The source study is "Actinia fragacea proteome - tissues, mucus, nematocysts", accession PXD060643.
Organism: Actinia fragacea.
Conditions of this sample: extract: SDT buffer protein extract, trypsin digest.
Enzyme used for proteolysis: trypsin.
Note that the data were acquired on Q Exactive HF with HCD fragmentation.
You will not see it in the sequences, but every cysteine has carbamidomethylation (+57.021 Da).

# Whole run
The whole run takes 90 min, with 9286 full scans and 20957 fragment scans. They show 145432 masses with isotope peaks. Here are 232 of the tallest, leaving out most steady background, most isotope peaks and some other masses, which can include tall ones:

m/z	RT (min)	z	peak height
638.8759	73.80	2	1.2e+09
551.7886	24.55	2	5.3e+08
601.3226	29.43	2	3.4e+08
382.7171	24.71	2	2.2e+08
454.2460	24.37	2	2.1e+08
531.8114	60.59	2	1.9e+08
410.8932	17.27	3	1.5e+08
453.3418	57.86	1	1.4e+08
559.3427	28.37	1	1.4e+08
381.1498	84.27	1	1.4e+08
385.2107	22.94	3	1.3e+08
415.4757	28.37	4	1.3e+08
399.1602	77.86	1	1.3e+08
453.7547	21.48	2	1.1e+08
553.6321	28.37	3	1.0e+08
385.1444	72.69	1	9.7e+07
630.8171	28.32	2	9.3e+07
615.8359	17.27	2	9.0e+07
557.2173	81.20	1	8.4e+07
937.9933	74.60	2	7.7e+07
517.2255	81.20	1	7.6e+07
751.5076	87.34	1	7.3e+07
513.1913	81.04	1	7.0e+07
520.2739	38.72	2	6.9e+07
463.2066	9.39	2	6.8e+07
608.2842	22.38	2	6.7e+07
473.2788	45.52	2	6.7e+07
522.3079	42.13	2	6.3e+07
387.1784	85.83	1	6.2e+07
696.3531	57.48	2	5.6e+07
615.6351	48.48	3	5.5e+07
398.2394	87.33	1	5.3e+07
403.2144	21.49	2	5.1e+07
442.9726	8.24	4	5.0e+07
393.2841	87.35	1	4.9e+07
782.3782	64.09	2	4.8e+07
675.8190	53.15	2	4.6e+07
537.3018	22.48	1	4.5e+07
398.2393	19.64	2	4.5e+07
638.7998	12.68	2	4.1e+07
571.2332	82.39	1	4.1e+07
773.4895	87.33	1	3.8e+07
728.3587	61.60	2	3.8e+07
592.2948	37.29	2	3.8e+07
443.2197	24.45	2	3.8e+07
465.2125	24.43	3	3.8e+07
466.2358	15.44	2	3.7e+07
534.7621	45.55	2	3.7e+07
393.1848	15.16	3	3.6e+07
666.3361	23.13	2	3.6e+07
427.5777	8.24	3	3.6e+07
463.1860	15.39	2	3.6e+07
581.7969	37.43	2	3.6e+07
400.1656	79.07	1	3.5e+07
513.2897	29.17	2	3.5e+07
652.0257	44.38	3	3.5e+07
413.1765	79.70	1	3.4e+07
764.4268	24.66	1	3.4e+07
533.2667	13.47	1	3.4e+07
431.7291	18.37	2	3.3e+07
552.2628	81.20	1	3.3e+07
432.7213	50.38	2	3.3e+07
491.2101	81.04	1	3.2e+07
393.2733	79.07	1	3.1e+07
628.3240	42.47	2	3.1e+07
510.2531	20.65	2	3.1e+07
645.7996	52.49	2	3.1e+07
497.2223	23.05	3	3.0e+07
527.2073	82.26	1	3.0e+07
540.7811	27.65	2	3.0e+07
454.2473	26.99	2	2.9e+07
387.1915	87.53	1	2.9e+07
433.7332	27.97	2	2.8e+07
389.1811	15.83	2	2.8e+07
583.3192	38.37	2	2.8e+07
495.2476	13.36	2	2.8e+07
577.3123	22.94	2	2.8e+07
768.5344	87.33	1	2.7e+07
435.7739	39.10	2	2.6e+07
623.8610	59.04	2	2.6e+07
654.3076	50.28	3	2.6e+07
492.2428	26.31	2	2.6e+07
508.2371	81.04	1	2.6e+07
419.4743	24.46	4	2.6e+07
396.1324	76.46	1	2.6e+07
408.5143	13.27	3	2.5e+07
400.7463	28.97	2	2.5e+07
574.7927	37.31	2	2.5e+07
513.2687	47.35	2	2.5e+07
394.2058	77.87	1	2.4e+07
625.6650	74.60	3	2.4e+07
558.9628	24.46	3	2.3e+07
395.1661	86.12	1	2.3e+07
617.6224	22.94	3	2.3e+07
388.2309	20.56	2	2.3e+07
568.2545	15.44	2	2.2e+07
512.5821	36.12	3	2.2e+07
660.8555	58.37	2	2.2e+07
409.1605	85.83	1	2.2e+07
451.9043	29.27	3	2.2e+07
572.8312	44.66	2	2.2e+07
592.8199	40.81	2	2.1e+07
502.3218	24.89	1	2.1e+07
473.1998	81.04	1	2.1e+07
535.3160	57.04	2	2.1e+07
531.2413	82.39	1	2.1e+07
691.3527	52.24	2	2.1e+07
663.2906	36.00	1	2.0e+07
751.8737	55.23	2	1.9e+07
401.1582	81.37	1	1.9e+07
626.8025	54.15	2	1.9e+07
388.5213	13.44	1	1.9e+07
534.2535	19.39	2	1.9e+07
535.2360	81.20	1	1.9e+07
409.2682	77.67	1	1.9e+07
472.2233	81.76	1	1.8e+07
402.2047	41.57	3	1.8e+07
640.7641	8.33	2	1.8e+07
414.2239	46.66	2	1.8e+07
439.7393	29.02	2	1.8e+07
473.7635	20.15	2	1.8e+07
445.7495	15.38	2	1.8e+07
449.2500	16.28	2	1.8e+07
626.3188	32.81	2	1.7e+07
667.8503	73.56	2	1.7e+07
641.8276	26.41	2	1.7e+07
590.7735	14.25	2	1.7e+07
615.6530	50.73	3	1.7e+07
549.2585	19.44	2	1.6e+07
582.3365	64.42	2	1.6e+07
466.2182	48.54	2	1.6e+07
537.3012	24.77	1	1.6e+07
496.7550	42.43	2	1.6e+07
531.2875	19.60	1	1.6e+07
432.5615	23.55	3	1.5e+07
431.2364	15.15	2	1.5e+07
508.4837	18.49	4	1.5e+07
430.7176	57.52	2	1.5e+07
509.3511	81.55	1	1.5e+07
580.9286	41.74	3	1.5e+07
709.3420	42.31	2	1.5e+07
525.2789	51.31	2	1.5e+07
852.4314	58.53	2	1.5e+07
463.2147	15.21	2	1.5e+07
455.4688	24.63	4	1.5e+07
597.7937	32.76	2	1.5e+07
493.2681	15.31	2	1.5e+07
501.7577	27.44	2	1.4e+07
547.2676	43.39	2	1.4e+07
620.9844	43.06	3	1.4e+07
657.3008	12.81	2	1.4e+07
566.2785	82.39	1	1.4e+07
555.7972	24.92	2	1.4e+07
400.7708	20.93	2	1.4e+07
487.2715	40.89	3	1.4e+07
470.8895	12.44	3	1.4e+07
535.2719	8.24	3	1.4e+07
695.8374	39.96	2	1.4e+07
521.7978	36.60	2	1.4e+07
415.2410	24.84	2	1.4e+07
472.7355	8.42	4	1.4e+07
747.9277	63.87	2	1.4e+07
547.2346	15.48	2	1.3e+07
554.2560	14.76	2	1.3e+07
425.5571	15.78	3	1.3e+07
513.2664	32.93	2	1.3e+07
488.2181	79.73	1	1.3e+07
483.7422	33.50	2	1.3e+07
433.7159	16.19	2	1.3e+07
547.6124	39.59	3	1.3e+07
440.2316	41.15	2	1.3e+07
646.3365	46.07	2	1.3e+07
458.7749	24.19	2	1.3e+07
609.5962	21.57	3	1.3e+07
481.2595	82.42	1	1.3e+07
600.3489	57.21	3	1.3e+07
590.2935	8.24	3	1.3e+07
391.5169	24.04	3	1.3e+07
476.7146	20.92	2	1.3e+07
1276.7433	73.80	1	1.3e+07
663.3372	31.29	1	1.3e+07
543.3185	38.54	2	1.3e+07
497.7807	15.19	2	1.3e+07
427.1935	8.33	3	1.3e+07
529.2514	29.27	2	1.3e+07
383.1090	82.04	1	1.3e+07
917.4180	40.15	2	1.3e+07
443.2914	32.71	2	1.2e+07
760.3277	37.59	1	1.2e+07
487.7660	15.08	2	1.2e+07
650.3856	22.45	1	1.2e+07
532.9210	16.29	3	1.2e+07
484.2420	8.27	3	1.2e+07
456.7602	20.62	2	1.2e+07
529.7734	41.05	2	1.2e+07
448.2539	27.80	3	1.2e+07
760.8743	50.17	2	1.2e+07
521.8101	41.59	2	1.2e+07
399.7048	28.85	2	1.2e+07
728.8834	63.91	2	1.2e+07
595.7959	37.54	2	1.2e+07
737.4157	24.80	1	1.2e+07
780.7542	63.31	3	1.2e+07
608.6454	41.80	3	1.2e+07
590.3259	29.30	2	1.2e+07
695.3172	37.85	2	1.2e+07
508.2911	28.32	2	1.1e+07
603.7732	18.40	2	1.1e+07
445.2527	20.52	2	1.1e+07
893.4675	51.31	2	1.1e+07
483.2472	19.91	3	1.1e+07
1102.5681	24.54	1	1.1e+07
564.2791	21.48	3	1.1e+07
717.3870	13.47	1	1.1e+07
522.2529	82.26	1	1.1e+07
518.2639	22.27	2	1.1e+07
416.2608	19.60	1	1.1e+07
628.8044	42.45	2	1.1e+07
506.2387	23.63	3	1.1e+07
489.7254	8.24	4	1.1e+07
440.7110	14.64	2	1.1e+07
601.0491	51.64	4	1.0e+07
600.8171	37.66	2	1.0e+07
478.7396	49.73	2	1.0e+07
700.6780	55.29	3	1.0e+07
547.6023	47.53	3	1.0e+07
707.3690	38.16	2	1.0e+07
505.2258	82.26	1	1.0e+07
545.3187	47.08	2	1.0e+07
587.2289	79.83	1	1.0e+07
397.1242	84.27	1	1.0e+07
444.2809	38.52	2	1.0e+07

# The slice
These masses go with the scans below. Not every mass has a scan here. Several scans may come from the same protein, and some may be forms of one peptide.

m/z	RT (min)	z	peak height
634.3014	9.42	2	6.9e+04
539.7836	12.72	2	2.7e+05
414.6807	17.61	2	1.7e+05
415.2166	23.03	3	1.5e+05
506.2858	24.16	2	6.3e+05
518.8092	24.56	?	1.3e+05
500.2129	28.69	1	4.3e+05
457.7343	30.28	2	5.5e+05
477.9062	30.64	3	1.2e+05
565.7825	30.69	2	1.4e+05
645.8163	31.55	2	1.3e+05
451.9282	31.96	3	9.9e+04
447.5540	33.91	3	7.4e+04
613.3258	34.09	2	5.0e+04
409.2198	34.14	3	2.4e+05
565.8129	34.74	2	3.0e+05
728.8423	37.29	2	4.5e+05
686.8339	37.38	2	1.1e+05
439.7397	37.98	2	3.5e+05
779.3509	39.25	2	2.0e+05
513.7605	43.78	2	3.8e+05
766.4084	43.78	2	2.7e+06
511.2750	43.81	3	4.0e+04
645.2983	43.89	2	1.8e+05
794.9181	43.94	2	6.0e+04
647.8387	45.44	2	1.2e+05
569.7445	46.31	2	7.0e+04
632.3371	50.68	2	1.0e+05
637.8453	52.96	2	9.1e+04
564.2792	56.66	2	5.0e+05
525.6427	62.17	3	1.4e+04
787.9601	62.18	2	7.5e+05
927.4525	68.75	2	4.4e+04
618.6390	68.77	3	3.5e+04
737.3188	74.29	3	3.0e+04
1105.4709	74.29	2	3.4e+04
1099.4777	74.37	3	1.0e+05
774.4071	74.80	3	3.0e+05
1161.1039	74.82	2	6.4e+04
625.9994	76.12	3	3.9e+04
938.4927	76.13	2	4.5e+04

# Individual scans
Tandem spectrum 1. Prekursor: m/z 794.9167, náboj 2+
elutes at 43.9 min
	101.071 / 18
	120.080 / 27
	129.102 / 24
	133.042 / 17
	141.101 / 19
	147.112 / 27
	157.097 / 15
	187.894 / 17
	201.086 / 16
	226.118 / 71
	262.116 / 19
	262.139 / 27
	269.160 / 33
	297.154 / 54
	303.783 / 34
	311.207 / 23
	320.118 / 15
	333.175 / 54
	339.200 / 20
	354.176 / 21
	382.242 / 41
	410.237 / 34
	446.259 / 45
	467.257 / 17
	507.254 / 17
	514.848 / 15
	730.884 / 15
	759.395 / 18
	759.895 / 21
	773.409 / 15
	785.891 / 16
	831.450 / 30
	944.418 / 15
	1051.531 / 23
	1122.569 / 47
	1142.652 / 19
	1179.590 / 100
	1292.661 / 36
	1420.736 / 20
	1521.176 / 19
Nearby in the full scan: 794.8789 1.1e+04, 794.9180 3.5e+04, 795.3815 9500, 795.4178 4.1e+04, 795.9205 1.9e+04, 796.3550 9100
Best match: unassigned

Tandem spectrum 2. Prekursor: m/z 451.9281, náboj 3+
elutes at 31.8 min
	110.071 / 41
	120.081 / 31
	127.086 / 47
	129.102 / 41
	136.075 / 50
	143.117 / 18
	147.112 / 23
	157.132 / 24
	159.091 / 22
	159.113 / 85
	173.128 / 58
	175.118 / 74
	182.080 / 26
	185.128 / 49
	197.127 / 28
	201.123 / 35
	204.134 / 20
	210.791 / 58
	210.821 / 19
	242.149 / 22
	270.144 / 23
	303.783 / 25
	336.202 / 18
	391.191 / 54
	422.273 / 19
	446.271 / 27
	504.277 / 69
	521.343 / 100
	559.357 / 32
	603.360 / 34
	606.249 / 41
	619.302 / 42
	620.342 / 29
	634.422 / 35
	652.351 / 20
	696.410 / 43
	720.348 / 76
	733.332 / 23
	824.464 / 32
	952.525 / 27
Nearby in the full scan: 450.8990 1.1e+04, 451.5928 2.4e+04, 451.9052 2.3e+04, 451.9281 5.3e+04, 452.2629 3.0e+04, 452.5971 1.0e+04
Best match: KPVPVITDISQ[+0.9840]R
Assignment confidence: 98%
Fragment annotation:
* 175.118 = y1
* 391.191 = y3
* 422.273 = b4
* 504.277 = y4
* 521.343 = b5
* 619.302 = y5
* 634.422 = b6
* 720.348 = y6

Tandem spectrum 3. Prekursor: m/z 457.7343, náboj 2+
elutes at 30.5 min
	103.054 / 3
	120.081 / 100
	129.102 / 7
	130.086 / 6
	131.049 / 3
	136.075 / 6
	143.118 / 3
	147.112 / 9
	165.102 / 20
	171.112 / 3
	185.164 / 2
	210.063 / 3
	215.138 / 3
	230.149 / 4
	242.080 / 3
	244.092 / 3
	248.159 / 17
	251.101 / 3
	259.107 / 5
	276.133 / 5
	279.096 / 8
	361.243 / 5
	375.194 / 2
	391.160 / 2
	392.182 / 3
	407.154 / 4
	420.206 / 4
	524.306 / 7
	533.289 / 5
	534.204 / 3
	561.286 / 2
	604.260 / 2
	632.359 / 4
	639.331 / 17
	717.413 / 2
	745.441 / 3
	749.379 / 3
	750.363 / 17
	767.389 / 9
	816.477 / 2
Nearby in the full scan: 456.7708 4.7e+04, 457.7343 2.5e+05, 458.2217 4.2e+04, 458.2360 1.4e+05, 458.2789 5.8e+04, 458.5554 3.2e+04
Best match: FQDYLTK
Assignment confidence: 99%
Fragment annotation:
* 120.081 = immonium F
* 129.102 = y1-H2O
* 130.086 = y1-NH3
* 136.075 = immonium Y
* 147.112 = y1
* 215.138 = int LT
* 230.149 = y2-H2O
* 244.092 = int QD
* 248.159 = y2
* 251.101 = int DY-CO
* 259.107 = b2-NH3
* 276.133 = b2
* 279.096 = int DY
* 361.243 = y3
* 375.194 = y6-H2O++
* 391.160 = b3
* 392.182 = int DYL
* 407.154 = int QDY
* 524.306 = y4
* 639.331 = y5
* 749.379 = y6-H2O
* 750.363 = y6-NH3
* 767.389 = y6

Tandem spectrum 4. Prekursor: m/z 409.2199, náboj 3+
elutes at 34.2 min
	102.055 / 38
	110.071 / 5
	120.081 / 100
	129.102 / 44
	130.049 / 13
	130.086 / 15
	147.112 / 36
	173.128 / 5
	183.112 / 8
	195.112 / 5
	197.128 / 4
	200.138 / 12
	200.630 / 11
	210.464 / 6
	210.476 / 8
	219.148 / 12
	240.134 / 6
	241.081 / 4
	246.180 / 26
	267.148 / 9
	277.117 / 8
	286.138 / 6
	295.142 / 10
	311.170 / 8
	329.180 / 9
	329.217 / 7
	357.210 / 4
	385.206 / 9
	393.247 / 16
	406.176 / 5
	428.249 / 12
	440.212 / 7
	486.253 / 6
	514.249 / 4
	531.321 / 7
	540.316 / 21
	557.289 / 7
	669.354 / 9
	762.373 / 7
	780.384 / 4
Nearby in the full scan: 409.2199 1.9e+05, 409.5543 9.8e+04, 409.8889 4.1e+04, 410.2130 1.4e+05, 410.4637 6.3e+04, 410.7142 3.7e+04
Best match: AKEVEEFFVK
Assignment confidence: 99%
Fragment annotation:
* 102.055 = immonium E
* 120.081 = immonium F
* 129.102 = y1-H2O
* 130.086 = y1-NH3
* 147.112 = y1
* 183.112 = b2-NH3
* 197.128 = y3++
* 200.138 = b2
* 246.180 = y2
* 267.148 = int FF-CO
* 277.117 = int EF
* 295.142 = int FF
* 311.170 = b3-H2O
* 329.180 = b3
* 357.210 = int KEV
* 393.247 = y3
* 428.249 = b4
* 486.253 = int KEVE
* 540.316 = y4
* 557.289 = b5
* 669.354 = y5
* 780.384 = y6-H2O

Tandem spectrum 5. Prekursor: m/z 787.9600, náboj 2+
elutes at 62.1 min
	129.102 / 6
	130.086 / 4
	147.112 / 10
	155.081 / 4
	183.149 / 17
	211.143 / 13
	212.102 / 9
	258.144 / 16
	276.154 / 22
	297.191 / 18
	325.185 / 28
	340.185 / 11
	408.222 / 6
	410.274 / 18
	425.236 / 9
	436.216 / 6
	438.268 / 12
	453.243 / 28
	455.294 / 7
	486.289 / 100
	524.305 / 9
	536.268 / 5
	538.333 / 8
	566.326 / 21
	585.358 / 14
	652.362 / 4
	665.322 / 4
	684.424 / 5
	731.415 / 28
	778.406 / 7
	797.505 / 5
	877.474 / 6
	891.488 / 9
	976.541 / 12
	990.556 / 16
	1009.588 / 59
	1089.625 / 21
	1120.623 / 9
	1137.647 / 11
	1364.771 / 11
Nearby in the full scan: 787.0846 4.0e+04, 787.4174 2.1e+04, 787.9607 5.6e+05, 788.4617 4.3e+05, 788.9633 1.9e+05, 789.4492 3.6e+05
Best match: LPGGIQPDLVVPIEK
Assignment confidence: 99%
Fragment annotation:
* 129.102 = y1-H2O
* 130.086 = y1-NH3
* 147.112 = y1
* 155.081 = int PG
* 183.149 = a2
* 211.143 = b2
* 212.102 = int PGG
* 258.144 = y2-H2O
* 276.154 = y2
* 297.191 = a4
* 325.185 = b4
* 340.185 = int PIE
* 410.274 = a5
* 425.236 = int PDLV
* 438.268 = b5
* 453.243 = int PGGIQ
* 486.289 = y4
* 524.305 = int PDLVV
* 538.333 = a6
* 566.326 = b6
* 585.358 = y5
* 684.424 = y6
* 731.415 = y14++
* 778.406 = b8
* 797.505 = y7
* 891.488 = b9
* 990.556 = b10
* 1009.588 = y9
* 1089.625 = b11
* 1120.623 = y10-NH3
* 1137.647 = y10
* 1364.771 = y13

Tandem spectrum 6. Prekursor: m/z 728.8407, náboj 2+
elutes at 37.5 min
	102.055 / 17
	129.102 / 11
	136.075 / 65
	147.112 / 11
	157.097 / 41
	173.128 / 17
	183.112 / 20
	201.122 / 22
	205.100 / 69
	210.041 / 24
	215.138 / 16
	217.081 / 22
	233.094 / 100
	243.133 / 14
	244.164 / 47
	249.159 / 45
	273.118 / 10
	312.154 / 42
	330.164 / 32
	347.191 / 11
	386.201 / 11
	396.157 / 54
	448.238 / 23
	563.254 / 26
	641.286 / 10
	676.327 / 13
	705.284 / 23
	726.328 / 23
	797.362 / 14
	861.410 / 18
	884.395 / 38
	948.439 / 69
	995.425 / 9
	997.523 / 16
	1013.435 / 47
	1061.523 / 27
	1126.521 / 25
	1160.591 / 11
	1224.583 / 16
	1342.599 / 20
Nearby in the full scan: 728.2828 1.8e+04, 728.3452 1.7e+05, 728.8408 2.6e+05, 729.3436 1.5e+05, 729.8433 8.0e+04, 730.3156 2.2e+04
Best match: TMYISGQLGM[+15.9949]DPK
Assignment confidence: 99%
Fragment annotation:
* 129.102 = y1-H2O
* 136.075 = immonium Y
* 147.112 = y1
* 173.128 = int IS-CO
* 183.112 = int IS-H2O
* 201.122 = int IS
* 205.100 = a2
* 233.094 = b2
* 244.164 = y2
* 273.118 = int SGQ
* 386.201 = int ISGQ
* 396.157 = b3
* 676.327 = y6
* 861.410 = y8
* 948.439 = y9
* 997.523 = y10-CH4SO
* 1061.523 = y10
* 1160.591 = y11-CH4SO
* 1224.583 = y11

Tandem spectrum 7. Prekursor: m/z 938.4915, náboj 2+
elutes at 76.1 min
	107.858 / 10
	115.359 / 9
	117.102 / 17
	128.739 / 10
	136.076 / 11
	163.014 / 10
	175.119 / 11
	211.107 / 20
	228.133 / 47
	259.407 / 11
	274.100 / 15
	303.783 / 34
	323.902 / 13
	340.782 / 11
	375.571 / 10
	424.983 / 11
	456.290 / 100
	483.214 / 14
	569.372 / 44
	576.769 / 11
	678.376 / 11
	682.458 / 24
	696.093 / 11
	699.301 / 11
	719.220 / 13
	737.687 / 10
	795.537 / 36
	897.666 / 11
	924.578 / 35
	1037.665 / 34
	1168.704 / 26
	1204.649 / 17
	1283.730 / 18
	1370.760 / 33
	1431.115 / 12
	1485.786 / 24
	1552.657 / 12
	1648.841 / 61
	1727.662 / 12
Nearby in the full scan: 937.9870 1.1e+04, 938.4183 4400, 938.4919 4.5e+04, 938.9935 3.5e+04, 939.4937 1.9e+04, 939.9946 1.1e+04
Best match: VQYDSDMLELLLPAIR
Assignment confidence: 99%
Fragment annotation:
* 136.076 = immonium Y
* 175.119 = y1
* 211.107 = b2-NH3
* 228.133 = b2
* 456.290 = y4
* 569.372 = y5
* 682.458 = y6
* 795.537 = y7
* 924.578 = y8
* 1037.665 = y9
* 1168.704 = y10
* 1283.730 = y11
* 1370.760 = y12
* 1485.786 = y13
* 1648.841 = y14

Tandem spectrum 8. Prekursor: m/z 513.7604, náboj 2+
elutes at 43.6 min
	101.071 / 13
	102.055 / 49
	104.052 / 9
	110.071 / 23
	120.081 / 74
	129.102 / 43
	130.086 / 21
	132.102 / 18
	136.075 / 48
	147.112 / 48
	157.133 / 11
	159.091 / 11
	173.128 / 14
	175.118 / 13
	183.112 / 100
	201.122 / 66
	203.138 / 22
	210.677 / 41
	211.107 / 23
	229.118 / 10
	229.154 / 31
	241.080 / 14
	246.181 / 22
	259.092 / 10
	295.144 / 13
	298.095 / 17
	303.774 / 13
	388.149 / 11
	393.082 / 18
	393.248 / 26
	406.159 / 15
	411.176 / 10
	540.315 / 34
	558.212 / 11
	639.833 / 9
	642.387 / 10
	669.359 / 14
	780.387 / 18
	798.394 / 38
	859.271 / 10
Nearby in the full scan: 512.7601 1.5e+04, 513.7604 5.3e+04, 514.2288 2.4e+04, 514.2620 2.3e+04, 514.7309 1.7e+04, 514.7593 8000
Relative to scan 4, this peptide measures about 199.13 Da lighter. Shared peaks include that scan's y1, y2, y3, y4 and y5. Moved by the same mass: scan 4's b4 to 229.118 (b2 here).
Best match: EVEEFFVK
Assignment confidence: 99%
Fragment annotation:
* 102.055 = a1
* 120.081 = immonium F
* 129.102 = y1-H2O
* 130.086 = y1-NH3
* 147.112 = y1
* 201.122 = a2
* 211.107 = b2-H2O
* 229.118 = b2
* 229.154 = y2-NH3
* 241.080 = int EE-H2O
* 246.181 = y2
* 259.092 = int EE
* 295.144 = int FF
* 388.149 = int EEF-H2O
* 393.248 = y3
* 406.159 = int EEF
* 540.315 = y4
* 669.359 = y5
* 780.387 = y6-H2O
* 798.394 = y6

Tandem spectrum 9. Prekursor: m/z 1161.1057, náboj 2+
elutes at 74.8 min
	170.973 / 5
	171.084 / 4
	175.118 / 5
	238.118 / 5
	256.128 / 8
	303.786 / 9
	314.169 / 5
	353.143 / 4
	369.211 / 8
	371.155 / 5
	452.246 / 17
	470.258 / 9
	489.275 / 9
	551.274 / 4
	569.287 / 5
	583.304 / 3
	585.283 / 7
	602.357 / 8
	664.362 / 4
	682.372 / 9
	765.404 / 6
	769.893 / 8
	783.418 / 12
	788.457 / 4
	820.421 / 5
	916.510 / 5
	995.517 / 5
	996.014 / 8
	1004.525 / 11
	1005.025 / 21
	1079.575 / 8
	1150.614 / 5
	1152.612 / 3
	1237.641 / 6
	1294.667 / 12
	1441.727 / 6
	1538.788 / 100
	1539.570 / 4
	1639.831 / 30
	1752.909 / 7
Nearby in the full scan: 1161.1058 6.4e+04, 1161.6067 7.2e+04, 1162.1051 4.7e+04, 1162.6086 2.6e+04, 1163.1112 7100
Best match: IVDPGTLSPFGSAYQSVLSNIR
Assignment confidence: 99%
Fragment annotation:
* 175.118 = y1
* 238.118 = int PGT-H2O
* 256.128 = int PGT
* 369.211 = int PGTL
* 371.155 = int DPGT
* 489.275 = y4
* 583.304 = b6
* 602.357 = y5
* 765.404 = b8-H2O
* 769.893 = y14++
* 783.418 = b8
* 788.457 = y7
* 916.510 = y8
* 1079.575 = y9
* 1150.614 = y10
* 1237.641 = y11
* 1294.667 = y12
* 1441.727 = y13
* 1538.788 = y14

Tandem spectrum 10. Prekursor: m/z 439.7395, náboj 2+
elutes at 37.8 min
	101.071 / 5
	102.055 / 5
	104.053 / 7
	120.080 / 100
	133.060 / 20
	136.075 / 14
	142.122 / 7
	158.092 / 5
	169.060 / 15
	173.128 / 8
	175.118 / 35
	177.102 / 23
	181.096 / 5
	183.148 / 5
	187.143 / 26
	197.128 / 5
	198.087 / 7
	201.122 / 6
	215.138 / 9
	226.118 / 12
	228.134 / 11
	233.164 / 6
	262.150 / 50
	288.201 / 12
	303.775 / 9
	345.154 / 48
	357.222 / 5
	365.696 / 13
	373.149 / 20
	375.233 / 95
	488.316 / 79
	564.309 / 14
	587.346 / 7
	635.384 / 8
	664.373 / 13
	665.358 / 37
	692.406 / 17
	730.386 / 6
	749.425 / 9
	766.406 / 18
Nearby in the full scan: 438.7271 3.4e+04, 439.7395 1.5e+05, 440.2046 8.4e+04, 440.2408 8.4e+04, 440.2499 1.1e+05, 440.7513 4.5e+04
Best match: EGGFLLSR
Assignment confidence: 99%
Fragment annotation:
* 102.055 = a1
* 120.080 = immonium F
* 158.092 = y1-NH3
* 169.060 = b2-H2O
* 173.128 = int LS-CO
* 175.118 = y1
* 201.122 = int LS
* 262.150 = y2
* 357.222 = y3-H2O
* 373.149 = b4-H2O
* 375.233 = y3
* 488.316 = y4
* 635.384 = y5
* 692.406 = y6
* 749.425 = y7

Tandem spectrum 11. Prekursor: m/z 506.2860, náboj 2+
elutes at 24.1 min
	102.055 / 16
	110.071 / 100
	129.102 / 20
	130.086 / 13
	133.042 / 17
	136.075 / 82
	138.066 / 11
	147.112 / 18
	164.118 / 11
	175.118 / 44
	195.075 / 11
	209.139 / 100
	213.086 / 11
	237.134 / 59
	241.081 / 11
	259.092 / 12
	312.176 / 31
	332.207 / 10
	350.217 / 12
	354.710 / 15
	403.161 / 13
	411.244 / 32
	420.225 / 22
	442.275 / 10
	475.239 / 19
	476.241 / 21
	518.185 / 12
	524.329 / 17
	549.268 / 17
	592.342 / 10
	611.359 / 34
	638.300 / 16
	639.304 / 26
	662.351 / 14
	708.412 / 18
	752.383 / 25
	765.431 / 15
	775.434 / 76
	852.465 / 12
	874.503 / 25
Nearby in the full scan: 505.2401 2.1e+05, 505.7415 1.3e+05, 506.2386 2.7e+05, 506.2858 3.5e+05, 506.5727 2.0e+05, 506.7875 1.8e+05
Best match: HVIIECLK
Assignment confidence: 99%
Fragment annotation:
* 102.055 = immonium E
* 110.071 = immonium H
* 129.102 = y1-H2O
* 130.086 = y1-NH3
* 133.042 = immonium C(cam)
* 147.112 = y1
* 209.139 = a2
* 237.134 = b2
* 332.207 = b3-H2O
* 350.217 = b3
* 403.161 = int IEC
* 420.225 = y3
* 549.268 = y4
* 592.342 = b5
* 662.351 = y5
* 775.434 = y6
* 874.503 = y7
Probably mixed in: QEYDESGPSIVHR [z=3] - y1 175.118, y2 312.176, y3 411.244, y4 524.329, y5 611.359, y6 708.412, y7 765.431, y8 852.465

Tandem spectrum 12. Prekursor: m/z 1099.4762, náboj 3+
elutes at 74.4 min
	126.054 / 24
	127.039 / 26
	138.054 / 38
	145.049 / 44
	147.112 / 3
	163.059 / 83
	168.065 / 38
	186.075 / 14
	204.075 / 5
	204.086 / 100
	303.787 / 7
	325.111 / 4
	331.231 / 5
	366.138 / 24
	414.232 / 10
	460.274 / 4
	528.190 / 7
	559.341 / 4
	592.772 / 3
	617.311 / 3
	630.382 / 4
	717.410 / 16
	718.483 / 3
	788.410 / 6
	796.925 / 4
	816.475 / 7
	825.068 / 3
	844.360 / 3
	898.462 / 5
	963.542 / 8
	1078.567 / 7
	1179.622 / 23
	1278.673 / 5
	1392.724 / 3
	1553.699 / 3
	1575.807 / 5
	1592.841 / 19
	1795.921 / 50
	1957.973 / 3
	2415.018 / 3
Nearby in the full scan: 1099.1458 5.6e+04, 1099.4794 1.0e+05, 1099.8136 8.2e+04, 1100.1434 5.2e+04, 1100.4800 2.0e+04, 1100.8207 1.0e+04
Best match: SLNVTDFVSAVEAIK plus an N-glycan near 1703 Da; its composition is open, taking the precursor as the M+1 isotope peak
Assignment confidence: 90%
Fragment annotation:
* 138.054 = oxonium HexNAc fragment
* 147.112 = y1
* 168.065 = oxonium HexNAc-2H2O
* 186.075 = oxonium HexNAc-H2O
* 204.086 = oxonium HexNAc
* 331.231 = y3
* 366.138 = oxonium HexHexNAc
* 414.232 = b4
* 460.274 = y4
* 528.190 = oxonium Hex2HexNAc
* 559.341 = y5
* 630.382 = y6
* 717.410 = y7
* 796.925 = Y0++
* 816.475 = y8
* 898.462 = Y1++
* 963.542 = y9
* 1078.567 = y10
* 1179.622 = y11
* 1278.673 = y12
* 1392.724 = y13
* 1592.841 = Y0
* 1795.921 = Y1

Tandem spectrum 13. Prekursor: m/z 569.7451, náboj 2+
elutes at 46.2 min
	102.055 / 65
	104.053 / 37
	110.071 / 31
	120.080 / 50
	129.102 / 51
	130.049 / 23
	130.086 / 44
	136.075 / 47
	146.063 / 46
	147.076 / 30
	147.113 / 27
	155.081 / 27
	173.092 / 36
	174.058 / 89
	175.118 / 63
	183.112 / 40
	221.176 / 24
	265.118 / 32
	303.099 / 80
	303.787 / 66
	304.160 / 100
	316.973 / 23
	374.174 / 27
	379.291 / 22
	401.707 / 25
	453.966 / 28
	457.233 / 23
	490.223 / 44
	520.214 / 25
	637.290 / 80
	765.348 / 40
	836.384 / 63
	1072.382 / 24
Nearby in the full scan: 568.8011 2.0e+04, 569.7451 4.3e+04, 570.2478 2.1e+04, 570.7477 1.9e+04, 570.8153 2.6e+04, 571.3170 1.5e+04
Best match: [+42.0106]-MEAQFADER
Assignment confidence: 99%
Fragment annotation:
* 102.055 = immonium E
* 104.053 = immonium M
* 120.080 = immonium F
* 146.063 = a1
* 174.058 = b1
* 175.118 = y1
* 303.099 = b2
* 304.160 = y2
* 374.174 = y6-H2O++
* 490.223 = y4
* 637.290 = y5
* 765.348 = y6
* 836.384 = y7

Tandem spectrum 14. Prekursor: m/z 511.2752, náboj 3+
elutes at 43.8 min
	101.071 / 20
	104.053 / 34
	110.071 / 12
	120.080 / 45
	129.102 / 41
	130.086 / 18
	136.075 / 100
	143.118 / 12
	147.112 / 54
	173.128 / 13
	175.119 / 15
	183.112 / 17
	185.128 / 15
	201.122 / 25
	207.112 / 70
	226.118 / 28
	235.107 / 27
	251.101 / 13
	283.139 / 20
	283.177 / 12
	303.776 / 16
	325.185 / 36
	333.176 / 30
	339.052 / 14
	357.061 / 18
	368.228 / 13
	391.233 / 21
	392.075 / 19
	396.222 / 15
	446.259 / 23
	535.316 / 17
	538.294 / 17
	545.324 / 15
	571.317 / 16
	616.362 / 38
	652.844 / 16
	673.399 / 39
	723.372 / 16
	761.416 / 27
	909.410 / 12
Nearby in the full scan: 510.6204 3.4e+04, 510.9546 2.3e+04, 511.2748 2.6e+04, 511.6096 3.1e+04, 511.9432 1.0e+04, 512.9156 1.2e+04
Best match: APGAIGAYSQAVIADK
Assignment confidence: 90%
Fragment annotation:
* 101.071 = immonium Q
* 129.102 = y1-H2O
* 130.086 = y1-NH3
* 136.075 = immonium Y
* 147.112 = y1
* 226.118 = b3
* 333.176 = y3
* 396.222 = int PGAIG
* 446.259 = y4
* 538.294 = b7
* 545.324 = y5
* 616.362 = y6

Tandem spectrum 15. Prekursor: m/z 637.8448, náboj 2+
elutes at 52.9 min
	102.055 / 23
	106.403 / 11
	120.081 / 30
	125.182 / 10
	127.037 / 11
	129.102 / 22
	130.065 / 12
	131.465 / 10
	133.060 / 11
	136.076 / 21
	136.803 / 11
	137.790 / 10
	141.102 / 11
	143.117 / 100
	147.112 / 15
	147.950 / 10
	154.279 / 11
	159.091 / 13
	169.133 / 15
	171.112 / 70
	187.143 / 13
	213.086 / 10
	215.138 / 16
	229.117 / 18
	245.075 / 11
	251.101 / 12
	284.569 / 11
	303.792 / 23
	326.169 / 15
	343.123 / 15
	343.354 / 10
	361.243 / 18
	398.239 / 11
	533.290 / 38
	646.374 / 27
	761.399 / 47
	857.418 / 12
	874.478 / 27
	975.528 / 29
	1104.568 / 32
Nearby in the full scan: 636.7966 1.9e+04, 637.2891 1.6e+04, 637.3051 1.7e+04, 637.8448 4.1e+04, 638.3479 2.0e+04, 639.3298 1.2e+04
Best match: AVETLDIGDLTK
Assignment confidence: 99%
Fragment annotation:
* 102.055 = immonium E
* 129.102 = y1-H2O
* 143.117 = a2
* 147.112 = y1
* 171.112 = b2
* 187.143 = int TL-CO
* 215.138 = int TL
* 229.117 = int VE
* 361.243 = y3
* 533.290 = y5
* 646.374 = y6
* 761.399 = y7
* 874.478 = y8
* 975.528 = y9
* 1104.568 = y10

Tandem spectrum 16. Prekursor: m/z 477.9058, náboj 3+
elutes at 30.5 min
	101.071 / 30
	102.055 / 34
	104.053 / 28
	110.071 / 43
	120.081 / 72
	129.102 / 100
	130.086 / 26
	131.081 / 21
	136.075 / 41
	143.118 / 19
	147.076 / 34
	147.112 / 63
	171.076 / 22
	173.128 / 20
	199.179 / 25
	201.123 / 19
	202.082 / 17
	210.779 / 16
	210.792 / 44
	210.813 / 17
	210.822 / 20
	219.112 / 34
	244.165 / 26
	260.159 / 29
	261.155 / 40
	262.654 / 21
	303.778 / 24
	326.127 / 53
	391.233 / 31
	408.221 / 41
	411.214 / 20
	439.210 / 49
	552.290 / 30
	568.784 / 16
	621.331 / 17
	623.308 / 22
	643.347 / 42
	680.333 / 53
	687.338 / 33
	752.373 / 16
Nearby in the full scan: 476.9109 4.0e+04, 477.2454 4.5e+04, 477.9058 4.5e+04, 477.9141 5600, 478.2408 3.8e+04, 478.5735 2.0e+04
Best match: MGHILEAGGSAFNK
Assignment confidence: 99%
Fragment annotation:
* 102.055 = immonium E
* 104.053 = immonium M
* 110.071 = immonium H
* 120.081 = immonium F
* 129.102 = y1-H2O
* 130.086 = y1-NH3
* 131.081 = y2++
* 147.112 = y1
* 202.082 = int GGS
* 219.112 = int AF
* 261.155 = y2
* 326.127 = b3
* 408.221 = y3
* 411.214 = a4
* 439.210 = b4
* 552.290 = b5
* 623.308 = y6
* 680.333 = y7
* 752.373 = b7

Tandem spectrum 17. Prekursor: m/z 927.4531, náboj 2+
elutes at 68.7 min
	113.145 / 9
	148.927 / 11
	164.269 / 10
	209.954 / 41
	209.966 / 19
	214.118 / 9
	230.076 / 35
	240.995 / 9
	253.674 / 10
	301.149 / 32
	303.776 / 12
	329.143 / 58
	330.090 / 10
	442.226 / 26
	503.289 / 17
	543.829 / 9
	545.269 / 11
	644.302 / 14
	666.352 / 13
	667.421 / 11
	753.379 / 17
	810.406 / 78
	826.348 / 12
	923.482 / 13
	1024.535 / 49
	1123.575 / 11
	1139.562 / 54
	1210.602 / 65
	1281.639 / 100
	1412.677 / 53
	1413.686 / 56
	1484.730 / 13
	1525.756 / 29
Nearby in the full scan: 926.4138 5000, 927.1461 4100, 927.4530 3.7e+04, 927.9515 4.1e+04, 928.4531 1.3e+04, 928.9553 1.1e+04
Best match: DGGVLMAADTLGSYGSLAR
Assignment confidence: 99%
Fragment annotation:
* 214.118 = int GGV
* 230.076 = b3
* 301.149 = a4
* 329.143 = b4
* 442.226 = b5
* 503.289 = y5
* 644.302 = b7
* 666.352 = y6
* 753.379 = y7
* 810.406 = y8
* 923.482 = y9
* 1024.535 = y10
* 1139.562 = y11
* 1210.602 = y12
* 1281.639 = y13
* 1412.677 = y14
* 1413.686 = y14 M+1
* 1525.756 = y15

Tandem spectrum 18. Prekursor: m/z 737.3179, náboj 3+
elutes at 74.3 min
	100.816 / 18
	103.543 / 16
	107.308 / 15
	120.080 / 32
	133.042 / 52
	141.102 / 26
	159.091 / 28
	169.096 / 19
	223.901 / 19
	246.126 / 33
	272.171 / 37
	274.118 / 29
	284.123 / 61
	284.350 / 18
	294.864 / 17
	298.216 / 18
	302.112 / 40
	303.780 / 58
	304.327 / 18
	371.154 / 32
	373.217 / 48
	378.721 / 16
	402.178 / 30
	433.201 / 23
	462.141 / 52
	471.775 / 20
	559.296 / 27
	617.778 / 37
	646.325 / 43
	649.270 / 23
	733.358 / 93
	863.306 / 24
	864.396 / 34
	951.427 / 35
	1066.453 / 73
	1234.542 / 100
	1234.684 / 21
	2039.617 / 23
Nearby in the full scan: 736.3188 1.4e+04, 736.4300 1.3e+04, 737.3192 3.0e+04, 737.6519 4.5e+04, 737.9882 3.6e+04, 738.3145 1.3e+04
Best match: DWCLQCLPADSMSSWTPR
Assignment confidence: 99%
Fragment annotation:
* 133.042 = immonium C(cam)
* 141.102 = int PA-CO
* 159.091 = immonium W
* 169.096 = int PA
* 272.171 = y2
* 274.118 = a2
* 284.123 = int PAD
* 302.112 = b2
* 371.154 = int PADS
* 373.217 = y3
* 402.178 = int CLQ
* 462.141 = b3
* 559.296 = y4
* 617.778 = y11++
* 646.325 = y5
* 733.358 = y6
* 863.306 = b6
* 864.396 = y7
* 951.427 = y8
* 1066.453 = y9
* 1234.542 = y11

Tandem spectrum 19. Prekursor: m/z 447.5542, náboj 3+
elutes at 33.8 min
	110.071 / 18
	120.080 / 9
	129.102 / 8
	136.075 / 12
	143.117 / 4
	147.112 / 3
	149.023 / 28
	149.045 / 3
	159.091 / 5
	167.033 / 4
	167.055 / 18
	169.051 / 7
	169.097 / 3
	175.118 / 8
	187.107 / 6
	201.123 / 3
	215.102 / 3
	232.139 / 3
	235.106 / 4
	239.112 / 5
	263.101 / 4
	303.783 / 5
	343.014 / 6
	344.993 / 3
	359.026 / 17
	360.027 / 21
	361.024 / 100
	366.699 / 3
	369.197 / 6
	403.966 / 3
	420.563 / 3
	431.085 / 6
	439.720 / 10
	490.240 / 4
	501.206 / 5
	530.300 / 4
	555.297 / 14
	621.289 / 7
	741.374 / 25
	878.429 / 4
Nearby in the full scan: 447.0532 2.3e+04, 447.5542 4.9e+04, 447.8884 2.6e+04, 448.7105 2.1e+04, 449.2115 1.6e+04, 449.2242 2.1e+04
Best match: VDFTHWSVHGR
Assignment confidence: 99%
Fragment annotation:
* 110.071 = immonium H
* 120.080 = immonium F
* 159.091 = immonium W
* 175.118 = y1
* 187.107 = a2
* 215.102 = b2
* 232.139 = y2
* 369.197 = y3
* 439.720 = y7++
* 490.240 = y8++
* 501.206 = int DFTH
* 555.297 = y5
* 621.289 = y10++
* 741.374 = y6
* 878.429 = y7

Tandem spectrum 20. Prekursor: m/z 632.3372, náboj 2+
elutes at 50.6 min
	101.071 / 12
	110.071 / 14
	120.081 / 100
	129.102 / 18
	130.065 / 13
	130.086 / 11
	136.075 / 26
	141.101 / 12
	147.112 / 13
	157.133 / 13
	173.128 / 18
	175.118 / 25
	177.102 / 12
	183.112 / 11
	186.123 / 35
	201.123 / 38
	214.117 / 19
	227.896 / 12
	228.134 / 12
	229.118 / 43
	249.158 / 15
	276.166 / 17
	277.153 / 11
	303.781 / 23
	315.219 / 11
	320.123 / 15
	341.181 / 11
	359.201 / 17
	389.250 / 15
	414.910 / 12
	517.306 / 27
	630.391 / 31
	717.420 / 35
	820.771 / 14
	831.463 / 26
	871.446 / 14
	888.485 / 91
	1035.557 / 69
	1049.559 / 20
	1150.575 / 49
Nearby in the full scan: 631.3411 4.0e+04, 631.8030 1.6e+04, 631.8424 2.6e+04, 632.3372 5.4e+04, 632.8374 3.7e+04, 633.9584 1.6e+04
Best match: IDFGNSLQITR
Assignment confidence: 99%
Fragment annotation:
* 101.071 = immonium Q
* 120.081 = immonium F
* 175.118 = y1
* 201.123 = a2
* 229.118 = b2
* 276.166 = y2
* 320.123 = int DFG
* 389.250 = y3
* 517.306 = y4
* 630.391 = y5
* 717.420 = y6
* 831.463 = y7
* 888.485 = y8
* 1035.557 = y9
* 1150.575 = y10

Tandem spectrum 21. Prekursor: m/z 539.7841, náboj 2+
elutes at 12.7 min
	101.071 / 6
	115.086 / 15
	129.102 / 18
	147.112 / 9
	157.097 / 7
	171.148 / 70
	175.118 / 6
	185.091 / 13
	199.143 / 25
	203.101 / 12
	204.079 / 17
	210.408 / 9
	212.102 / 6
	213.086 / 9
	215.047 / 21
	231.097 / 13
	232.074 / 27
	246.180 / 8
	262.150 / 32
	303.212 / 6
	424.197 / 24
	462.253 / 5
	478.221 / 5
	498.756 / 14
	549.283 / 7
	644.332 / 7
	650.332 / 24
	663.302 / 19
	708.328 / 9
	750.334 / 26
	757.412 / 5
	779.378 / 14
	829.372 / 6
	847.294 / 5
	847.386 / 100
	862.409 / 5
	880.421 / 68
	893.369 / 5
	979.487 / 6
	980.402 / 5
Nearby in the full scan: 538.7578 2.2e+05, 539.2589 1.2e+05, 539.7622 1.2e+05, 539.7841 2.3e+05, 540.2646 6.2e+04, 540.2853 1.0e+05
Best match: VVTETSSEVK
Assignment confidence: 99%
Fragment annotation:
* 129.102 = y1-H2O
* 147.112 = y1
* 171.148 = a2
* 199.143 = b2
* 246.180 = y2
* 462.253 = y4
* 549.283 = y5
* 650.332 = y6
* 779.378 = y7
* 862.409 = y8-H2O
* 880.421 = y8
* 979.487 = y9

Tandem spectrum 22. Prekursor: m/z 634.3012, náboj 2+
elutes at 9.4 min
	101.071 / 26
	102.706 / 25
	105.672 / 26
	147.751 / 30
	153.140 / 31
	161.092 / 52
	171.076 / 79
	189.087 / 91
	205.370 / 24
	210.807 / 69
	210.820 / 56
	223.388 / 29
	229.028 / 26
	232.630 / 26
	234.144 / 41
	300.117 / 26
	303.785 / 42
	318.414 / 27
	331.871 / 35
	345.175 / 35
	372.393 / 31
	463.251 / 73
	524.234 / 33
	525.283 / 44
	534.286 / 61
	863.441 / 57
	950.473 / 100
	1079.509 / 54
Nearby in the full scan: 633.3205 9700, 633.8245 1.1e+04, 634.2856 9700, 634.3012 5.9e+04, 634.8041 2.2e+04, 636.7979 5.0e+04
Best match: TSESTEVATQSK
Assignment confidence: 99%
Fragment annotation:
* 101.071 = immonium Q
* 161.092 = a2
* 171.076 = b2-H2O
* 189.087 = b2
* 234.144 = y2
* 300.117 = b3-H2O
* 345.175 = y3-NH3
* 463.251 = y4
* 534.286 = y5
* 863.441 = y8
* 950.473 = y9
* 1079.509 = y10

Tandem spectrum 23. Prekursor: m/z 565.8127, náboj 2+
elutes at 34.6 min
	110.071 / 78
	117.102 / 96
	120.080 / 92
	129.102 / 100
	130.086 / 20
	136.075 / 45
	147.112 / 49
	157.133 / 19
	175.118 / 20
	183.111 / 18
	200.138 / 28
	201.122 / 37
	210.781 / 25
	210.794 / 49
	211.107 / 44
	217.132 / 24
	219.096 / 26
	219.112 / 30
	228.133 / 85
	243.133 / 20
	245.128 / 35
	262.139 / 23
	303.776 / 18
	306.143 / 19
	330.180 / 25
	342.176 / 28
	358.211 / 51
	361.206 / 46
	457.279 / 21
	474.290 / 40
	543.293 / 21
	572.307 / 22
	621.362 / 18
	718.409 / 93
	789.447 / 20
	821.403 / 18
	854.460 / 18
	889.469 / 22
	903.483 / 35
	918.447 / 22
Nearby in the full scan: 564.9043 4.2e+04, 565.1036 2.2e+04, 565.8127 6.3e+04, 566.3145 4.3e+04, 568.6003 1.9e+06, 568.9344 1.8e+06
Best match: VQNAPFIVDK
Assignment confidence: 99%
Fragment annotation:
* 120.080 = immonium F
* 129.102 = y1-H2O
* 130.086 = y1-NH3
* 147.112 = y1
* 200.138 = a2
* 211.107 = b2-NH3
* 217.132 = int PF-CO
* 228.133 = b2
* 245.128 = int PF
* 262.139 = y2
* 342.176 = b3
* 358.211 = int PFI
* 361.206 = y3
* 457.279 = int PFIV
* 474.290 = y4
* 572.307 = int PFIVD
* 621.362 = y5
* 718.409 = y6
* 789.447 = y7
* 903.483 = y8

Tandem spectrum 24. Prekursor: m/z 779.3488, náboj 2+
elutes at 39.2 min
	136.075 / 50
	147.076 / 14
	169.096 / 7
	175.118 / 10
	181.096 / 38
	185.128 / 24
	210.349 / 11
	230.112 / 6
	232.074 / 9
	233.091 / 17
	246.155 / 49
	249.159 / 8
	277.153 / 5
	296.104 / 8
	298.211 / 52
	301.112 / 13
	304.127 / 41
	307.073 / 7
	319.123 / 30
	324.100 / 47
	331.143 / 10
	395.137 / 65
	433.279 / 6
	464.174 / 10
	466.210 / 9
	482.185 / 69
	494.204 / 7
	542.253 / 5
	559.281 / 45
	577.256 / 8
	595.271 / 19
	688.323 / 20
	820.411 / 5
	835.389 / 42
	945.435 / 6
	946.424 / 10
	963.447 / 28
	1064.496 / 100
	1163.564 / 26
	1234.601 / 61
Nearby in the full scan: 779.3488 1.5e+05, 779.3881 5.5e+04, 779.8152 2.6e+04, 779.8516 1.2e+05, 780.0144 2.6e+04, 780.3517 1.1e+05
Best match: YCAVTQFEPTDAR
Assignment confidence: 99%
Fragment annotation:
* 136.075 = immonium Y
* 175.118 = y1
* 230.112 = int TQ
* 232.074 = int CA
* 246.155 = y2
* 296.104 = a2
* 324.100 = b2
* 331.143 = int CAV
* 395.137 = b3
* 466.210 = a4
* 494.204 = b4
* 542.253 = y5-NH3
* 559.281 = y5
* 688.323 = y6
* 835.389 = y7
* 945.435 = y8-H2O
* 946.424 = y8-NH3
* 963.447 = y8
* 1064.496 = y9
* 1163.564 = y10
* 1234.601 = y11

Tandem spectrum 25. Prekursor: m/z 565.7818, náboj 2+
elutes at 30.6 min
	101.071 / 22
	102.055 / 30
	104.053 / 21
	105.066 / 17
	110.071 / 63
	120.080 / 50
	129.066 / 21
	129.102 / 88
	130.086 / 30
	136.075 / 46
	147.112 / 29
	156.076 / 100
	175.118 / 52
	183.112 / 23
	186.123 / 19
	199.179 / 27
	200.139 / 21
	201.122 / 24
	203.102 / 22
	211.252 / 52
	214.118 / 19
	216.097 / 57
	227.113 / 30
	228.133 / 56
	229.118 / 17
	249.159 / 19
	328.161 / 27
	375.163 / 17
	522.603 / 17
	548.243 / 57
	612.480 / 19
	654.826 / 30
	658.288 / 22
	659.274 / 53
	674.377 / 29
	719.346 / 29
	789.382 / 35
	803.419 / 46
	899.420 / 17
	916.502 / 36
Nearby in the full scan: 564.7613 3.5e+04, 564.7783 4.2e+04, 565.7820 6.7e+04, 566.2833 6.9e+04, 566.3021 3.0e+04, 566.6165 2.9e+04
Best match: GAVNLQGYTAH
Assignment confidence: 99%
Fragment annotation:
* 101.071 = a2
* 110.071 = immonium H
* 129.066 = b2
* 136.075 = immonium Y
* 156.076 = y1
* 186.123 = int VN-CO
* 200.139 = a3
* 214.118 = int VN
* 227.113 = y2
* 228.133 = b3
* 328.161 = y3
* 548.243 = y5
* 658.288 = y6-H2O
* 659.274 = y6-NH3
* 789.382 = y7

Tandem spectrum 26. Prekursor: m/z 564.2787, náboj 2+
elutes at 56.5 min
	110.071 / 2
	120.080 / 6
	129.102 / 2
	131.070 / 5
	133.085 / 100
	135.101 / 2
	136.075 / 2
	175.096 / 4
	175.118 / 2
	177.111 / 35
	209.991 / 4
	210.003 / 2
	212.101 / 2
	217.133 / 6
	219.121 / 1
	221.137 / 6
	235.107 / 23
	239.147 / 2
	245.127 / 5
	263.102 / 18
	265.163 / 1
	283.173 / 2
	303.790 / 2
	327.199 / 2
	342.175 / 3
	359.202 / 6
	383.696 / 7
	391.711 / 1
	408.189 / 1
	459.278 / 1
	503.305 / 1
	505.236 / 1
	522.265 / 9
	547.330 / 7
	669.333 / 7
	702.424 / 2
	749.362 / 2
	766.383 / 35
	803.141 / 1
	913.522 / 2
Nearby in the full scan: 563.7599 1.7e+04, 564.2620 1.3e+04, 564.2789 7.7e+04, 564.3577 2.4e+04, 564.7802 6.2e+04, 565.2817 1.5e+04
Best match: DFVPFYPSR
Assignment confidence: 99%
Fragment annotation:
* 120.080 = immonium F
* 136.075 = immonium Y
* 175.118 = y1
* 235.107 = a2
* 263.102 = b2
* 342.175 = y3-NH3
* 359.202 = y3
* 383.696 = y6++
* 408.189 = int PFY
* 505.236 = y4-NH3
* 522.265 = y4
* 669.333 = y5
* 749.362 = y6-NH3
* 766.383 = y6

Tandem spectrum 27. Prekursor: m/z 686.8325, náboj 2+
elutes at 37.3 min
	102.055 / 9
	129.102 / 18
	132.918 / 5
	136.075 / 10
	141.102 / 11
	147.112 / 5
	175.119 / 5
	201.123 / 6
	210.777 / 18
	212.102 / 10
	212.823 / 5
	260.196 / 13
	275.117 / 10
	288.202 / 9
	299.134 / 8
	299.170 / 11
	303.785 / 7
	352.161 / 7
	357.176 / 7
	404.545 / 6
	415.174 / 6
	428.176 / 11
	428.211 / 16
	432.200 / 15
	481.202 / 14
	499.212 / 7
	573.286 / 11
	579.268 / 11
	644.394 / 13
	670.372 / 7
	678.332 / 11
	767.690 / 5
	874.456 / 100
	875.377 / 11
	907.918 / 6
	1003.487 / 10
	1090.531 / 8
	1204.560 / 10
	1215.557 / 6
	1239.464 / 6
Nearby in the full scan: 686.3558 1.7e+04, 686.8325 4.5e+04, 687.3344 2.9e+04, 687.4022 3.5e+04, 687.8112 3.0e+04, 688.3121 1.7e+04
Best match: APNSEPVVFPCR
Assignment confidence: 90%
Fragment annotation:
* 102.055 = immonium E
* 141.102 = a2
* 175.119 = y1
* 212.102 = int PN
* 299.134 = int PNS
* 352.161 = b4-H2O
* 415.174 = y3-NH3
* 428.176 = int PNSE
* 432.200 = y3
* 481.202 = b5-H2O
* 499.212 = b5
* 579.268 = y4
* 678.332 = y5
* 874.456 = y7
* 1003.487 = y8
* 1090.531 = y9
* 1204.560 = y10

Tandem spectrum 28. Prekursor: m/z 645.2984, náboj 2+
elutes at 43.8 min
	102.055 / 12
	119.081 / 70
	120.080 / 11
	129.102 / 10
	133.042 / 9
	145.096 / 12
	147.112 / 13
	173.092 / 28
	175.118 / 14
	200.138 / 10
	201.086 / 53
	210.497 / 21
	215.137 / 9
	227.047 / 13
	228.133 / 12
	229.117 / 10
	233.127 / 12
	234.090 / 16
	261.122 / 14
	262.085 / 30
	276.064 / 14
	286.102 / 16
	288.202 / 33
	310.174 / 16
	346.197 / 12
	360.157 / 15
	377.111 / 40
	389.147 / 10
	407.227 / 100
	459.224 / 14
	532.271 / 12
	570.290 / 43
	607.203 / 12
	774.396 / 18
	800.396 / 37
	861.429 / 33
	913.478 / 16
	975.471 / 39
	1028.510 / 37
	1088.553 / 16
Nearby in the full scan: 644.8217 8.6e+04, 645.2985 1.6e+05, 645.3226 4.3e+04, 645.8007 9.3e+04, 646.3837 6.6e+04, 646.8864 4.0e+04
Best match: TCDIMVYPYK
Assignment confidence: 99%
Fragment annotation:
* 129.102 = y1-H2O
* 133.042 = immonium C(cam)
* 147.112 = y1
* 234.090 = a2
* 262.085 = b2
* 310.174 = y2
* 360.157 = int DIM
* 377.111 = b3
* 389.147 = int CDI
* 407.227 = y3
* 459.224 = int DIMV
* 570.290 = y4
* 800.396 = y6
* 913.478 = y7
* 1028.510 = y8

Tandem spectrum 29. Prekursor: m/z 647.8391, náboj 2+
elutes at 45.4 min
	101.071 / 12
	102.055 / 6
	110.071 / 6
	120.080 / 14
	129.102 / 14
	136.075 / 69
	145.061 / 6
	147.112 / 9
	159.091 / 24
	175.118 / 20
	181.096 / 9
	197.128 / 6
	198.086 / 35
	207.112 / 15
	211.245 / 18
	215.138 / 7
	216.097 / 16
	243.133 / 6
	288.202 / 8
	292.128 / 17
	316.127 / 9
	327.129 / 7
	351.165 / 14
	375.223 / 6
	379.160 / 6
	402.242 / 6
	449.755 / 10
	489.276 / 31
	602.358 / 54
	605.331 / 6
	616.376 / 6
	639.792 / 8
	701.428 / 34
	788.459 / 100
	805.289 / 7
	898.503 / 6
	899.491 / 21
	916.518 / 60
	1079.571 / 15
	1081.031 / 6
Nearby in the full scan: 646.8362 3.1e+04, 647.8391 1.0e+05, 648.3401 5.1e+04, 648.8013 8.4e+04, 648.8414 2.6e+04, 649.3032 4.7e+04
Against scan 9, the neutral mass is about 1026.53 Da lighter. Recurring here: that scan's y1, y4, y5, y7, y8 and y9.
Best match: GSAYQSVLSNIR
Assignment confidence: 99%
Fragment annotation:
* 101.071 = immonium Q
* 136.075 = immonium Y
* 145.061 = b2
* 175.118 = y1
* 198.086 = b3-H2O
* 216.097 = b3
* 288.202 = y2
* 292.128 = int YQ
* 351.165 = a4
* 379.160 = b4
* 402.242 = y3
* 449.755 = y8-H2O++
* 489.276 = y4
* 602.358 = y5
* 701.428 = y6
* 788.459 = y7
* 898.503 = y8-H2O
* 899.491 = y8-NH3
* 916.518 = y8
* 1079.571 = y9

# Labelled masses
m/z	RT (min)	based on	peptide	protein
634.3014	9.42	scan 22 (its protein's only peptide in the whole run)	TSESTEVATQSK	Dysbindin-like (A0A6P8HR44) (rests on one peptide)
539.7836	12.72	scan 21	VVTETSSEVK	Glutamic acid-rich protein-like (A0A6P8HPD5)
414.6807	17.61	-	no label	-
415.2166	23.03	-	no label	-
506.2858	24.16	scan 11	HVIIECLK	Proteasome subunit beta (A0A6P8J431)
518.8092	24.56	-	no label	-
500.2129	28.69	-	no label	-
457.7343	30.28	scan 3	FQDYLTK	Nascent polypeptide-associated complex subunit alpha, muscle-specific form-like isoform X1 (A0A6P8H9N4)
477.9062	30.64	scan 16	MGHILEAGGSAFNK	2-iminobutanoate/2-iminopropanoate deaminase-like isoform X2 (A0A6P8HGF7)
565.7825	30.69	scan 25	GAVNLQGYTAH	Nascent polypeptide-associated complex subunit alpha, muscle-specific form-like isoform X1 (A0A6P8H9N4)
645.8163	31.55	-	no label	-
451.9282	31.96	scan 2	KPVPVITDISQ[+0.9840]R	Uncharacterized protein LOC116289438 (A0A6P8HHZ6)
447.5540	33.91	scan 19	VDFTHWSVHGR	Uncharacterized protein LOC116294985 (A0A6P8I0Y9)
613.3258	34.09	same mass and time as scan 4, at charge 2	AKEVEEFFVK	Aminopeptidase (A0A6P8J852)
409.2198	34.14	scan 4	AKEVEEFFVK	Aminopeptidase (A0A6P8J852)
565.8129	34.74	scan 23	VQNAPFIVDK	Uncharacterized protein LOC116294985 (A0A6P8I0Y9)
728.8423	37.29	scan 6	TMYISGQLGM[+15.9949]DPK	2-iminobutanoate/2-iminopropanoate deaminase-like isoform X2 (A0A6P8HGF7)
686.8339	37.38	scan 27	APNSEPVVFPCR	Lipoxygenase homology domain-containing protein 1-like (A0A6P8J4E4)
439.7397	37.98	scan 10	EGGFLLSR	Aminopeptidase (A0A6P8J852)
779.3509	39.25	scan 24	YCAVTQFEPTDAR	Aminopeptidase (A0A6P8J852)
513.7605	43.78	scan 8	EVEEFFVK	Aminopeptidase (A0A6P8J852)
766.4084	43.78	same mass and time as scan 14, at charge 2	APGAIGAYSQAVIADK	2-iminobutanoate/2-iminopropanoate deaminase-like isoform X2 (A0A6P8HGF7)
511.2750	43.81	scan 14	APGAIGAYSQAVIADK	2-iminobutanoate/2-iminopropanoate deaminase-like isoform X2 (A0A6P8HGF7)
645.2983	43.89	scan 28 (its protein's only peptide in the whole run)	TCDIMVYPYK	a variant or close relative of Zinc finger CCHC domain-containing protein 24-like (A0A6P8H238) (rests on one peptide)
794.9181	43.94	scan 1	no label	-
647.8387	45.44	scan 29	GSAYQSVLSNIR	Uncharacterized protein LOC116294985 (A0A6P8I0Y9)
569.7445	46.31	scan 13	[+42.0106]-MEAQFADER	Uncharacterized protein LOC116289438 (A0A6P8HHZ6)
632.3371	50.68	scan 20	IDFGNSLQITR	Uncharacterized protein LOC116294985 (A0A6P8I0Y9)
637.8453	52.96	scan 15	AVETLDIGDLTK	Lipoxygenase homology domain-containing protein 1-like (A0A6P8J4E4)
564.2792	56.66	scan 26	DFVPFYPSR	Uncharacterized protein LOC116294985 (A0A6P8I0Y9)
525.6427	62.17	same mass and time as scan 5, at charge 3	LPGGIQPDLVVPIEK	Uncharacterized protein LOC116294985 (A0A6P8I0Y9)
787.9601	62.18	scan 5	LPGGIQPDLVVPIEK	Uncharacterized protein LOC116294985 (A0A6P8I0Y9)
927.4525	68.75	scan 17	DGGVLMAADTLGSYGSLAR	Proteasome subunit beta (A0A6P8J431)
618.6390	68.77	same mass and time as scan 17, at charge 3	DGGVLMAADTLGSYGSLAR	Proteasome subunit beta (A0A6P8J431)
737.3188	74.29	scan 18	DWCLQCLPADSMSSWTPR	von Willebrand factor D and EGF domain-containing protein-like (A0A6P8IRQ8)
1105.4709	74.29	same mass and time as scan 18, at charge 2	DWCLQCLPADSMSSWTPR	von Willebrand factor D and EGF domain-containing protein-like (A0A6P8IRQ8)
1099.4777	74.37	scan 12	SLNVTDFVSAVEAIK, glycosylated (about 1703 Da of glycan, composition uncertain), taking the precursor as the M+1 isotope peak	Uncharacterized protein LOC116294985 (A0A6P8I0Y9)
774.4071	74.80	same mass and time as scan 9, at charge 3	IVDPGTLSPFGSAYQSVLSNIR	Uncharacterized protein LOC116294985 (A0A6P8I0Y9)
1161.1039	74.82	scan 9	IVDPGTLSPFGSAYQSVLSNIR	Uncharacterized protein LOC116294985 (A0A6P8I0Y9)
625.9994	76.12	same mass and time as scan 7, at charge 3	VQYDSDMLELLLPAIR	Aminopeptidase (A0A6P8J852)
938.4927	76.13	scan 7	VQYDSDMLELLLPAIR	Aminopeptidase (A0A6P8J852)

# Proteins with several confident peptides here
- Scans 2 and 13: 2 peptides of Uncharacterized protein LOC116289438 (LOC116289438, A0A6P8HHZ6, Actinia tenebrosa). These scans cover residues 1-21 of its 346 residues.
- Scans 3 and 25: 2 peptides of Nascent polypeptide-associated complex subunit alpha, muscle-specific form-like isoform X1 (LOC116289450, A0A6P8H9N4, Actinia tenebrosa). These scans cover residues 572-578 and 757-767 of its 1243 residues.
- Scans 4, 7, 8, 10 and 24: 5 peptides of Aminopeptidase (LOC116307796, A0A6P8J852, Actinia tenebrosa). These scans cover residues 171-183, 588-603, 839-846 and 861-870 of its 910 residues.
- Scans 5, 9, 12, 19, 20, 23, 26 and 29: 8 peptides of Uncharacterized protein LOC116294985 (LOC116294985, A0A6P8I0Y9, Actinia tenebrosa). These scans cover residues 196-217, 296-305, 312-322, 721-744 and 899-924 of its 1095 residues.
- Scans 6, 14 and 16: 3 peptides of 2-iminobutanoate/2-iminopropanoate deaminase-like isoform X2 (LOC116288938, A0A6P8HGF7, Actinia tenebrosa). These scans cover residues 22-50 and 70-83 of its 143 residues.
- Scans 11 and 17: 2 peptides of Proteasome subunit beta (LOC116306406, A0A6P8J431, Actinia tenebrosa). These scans cover residues 60-78 and 210-217 of its 262 residues.
- Scans 15 and 27: 2 peptides of Lipoxygenase homology domain-containing protein 1-like (LOC116308302, A0A6P8J4E4, Actinia tenebrosa). These scans cover residues 902-913 and 997-1008 of its 2472 residues.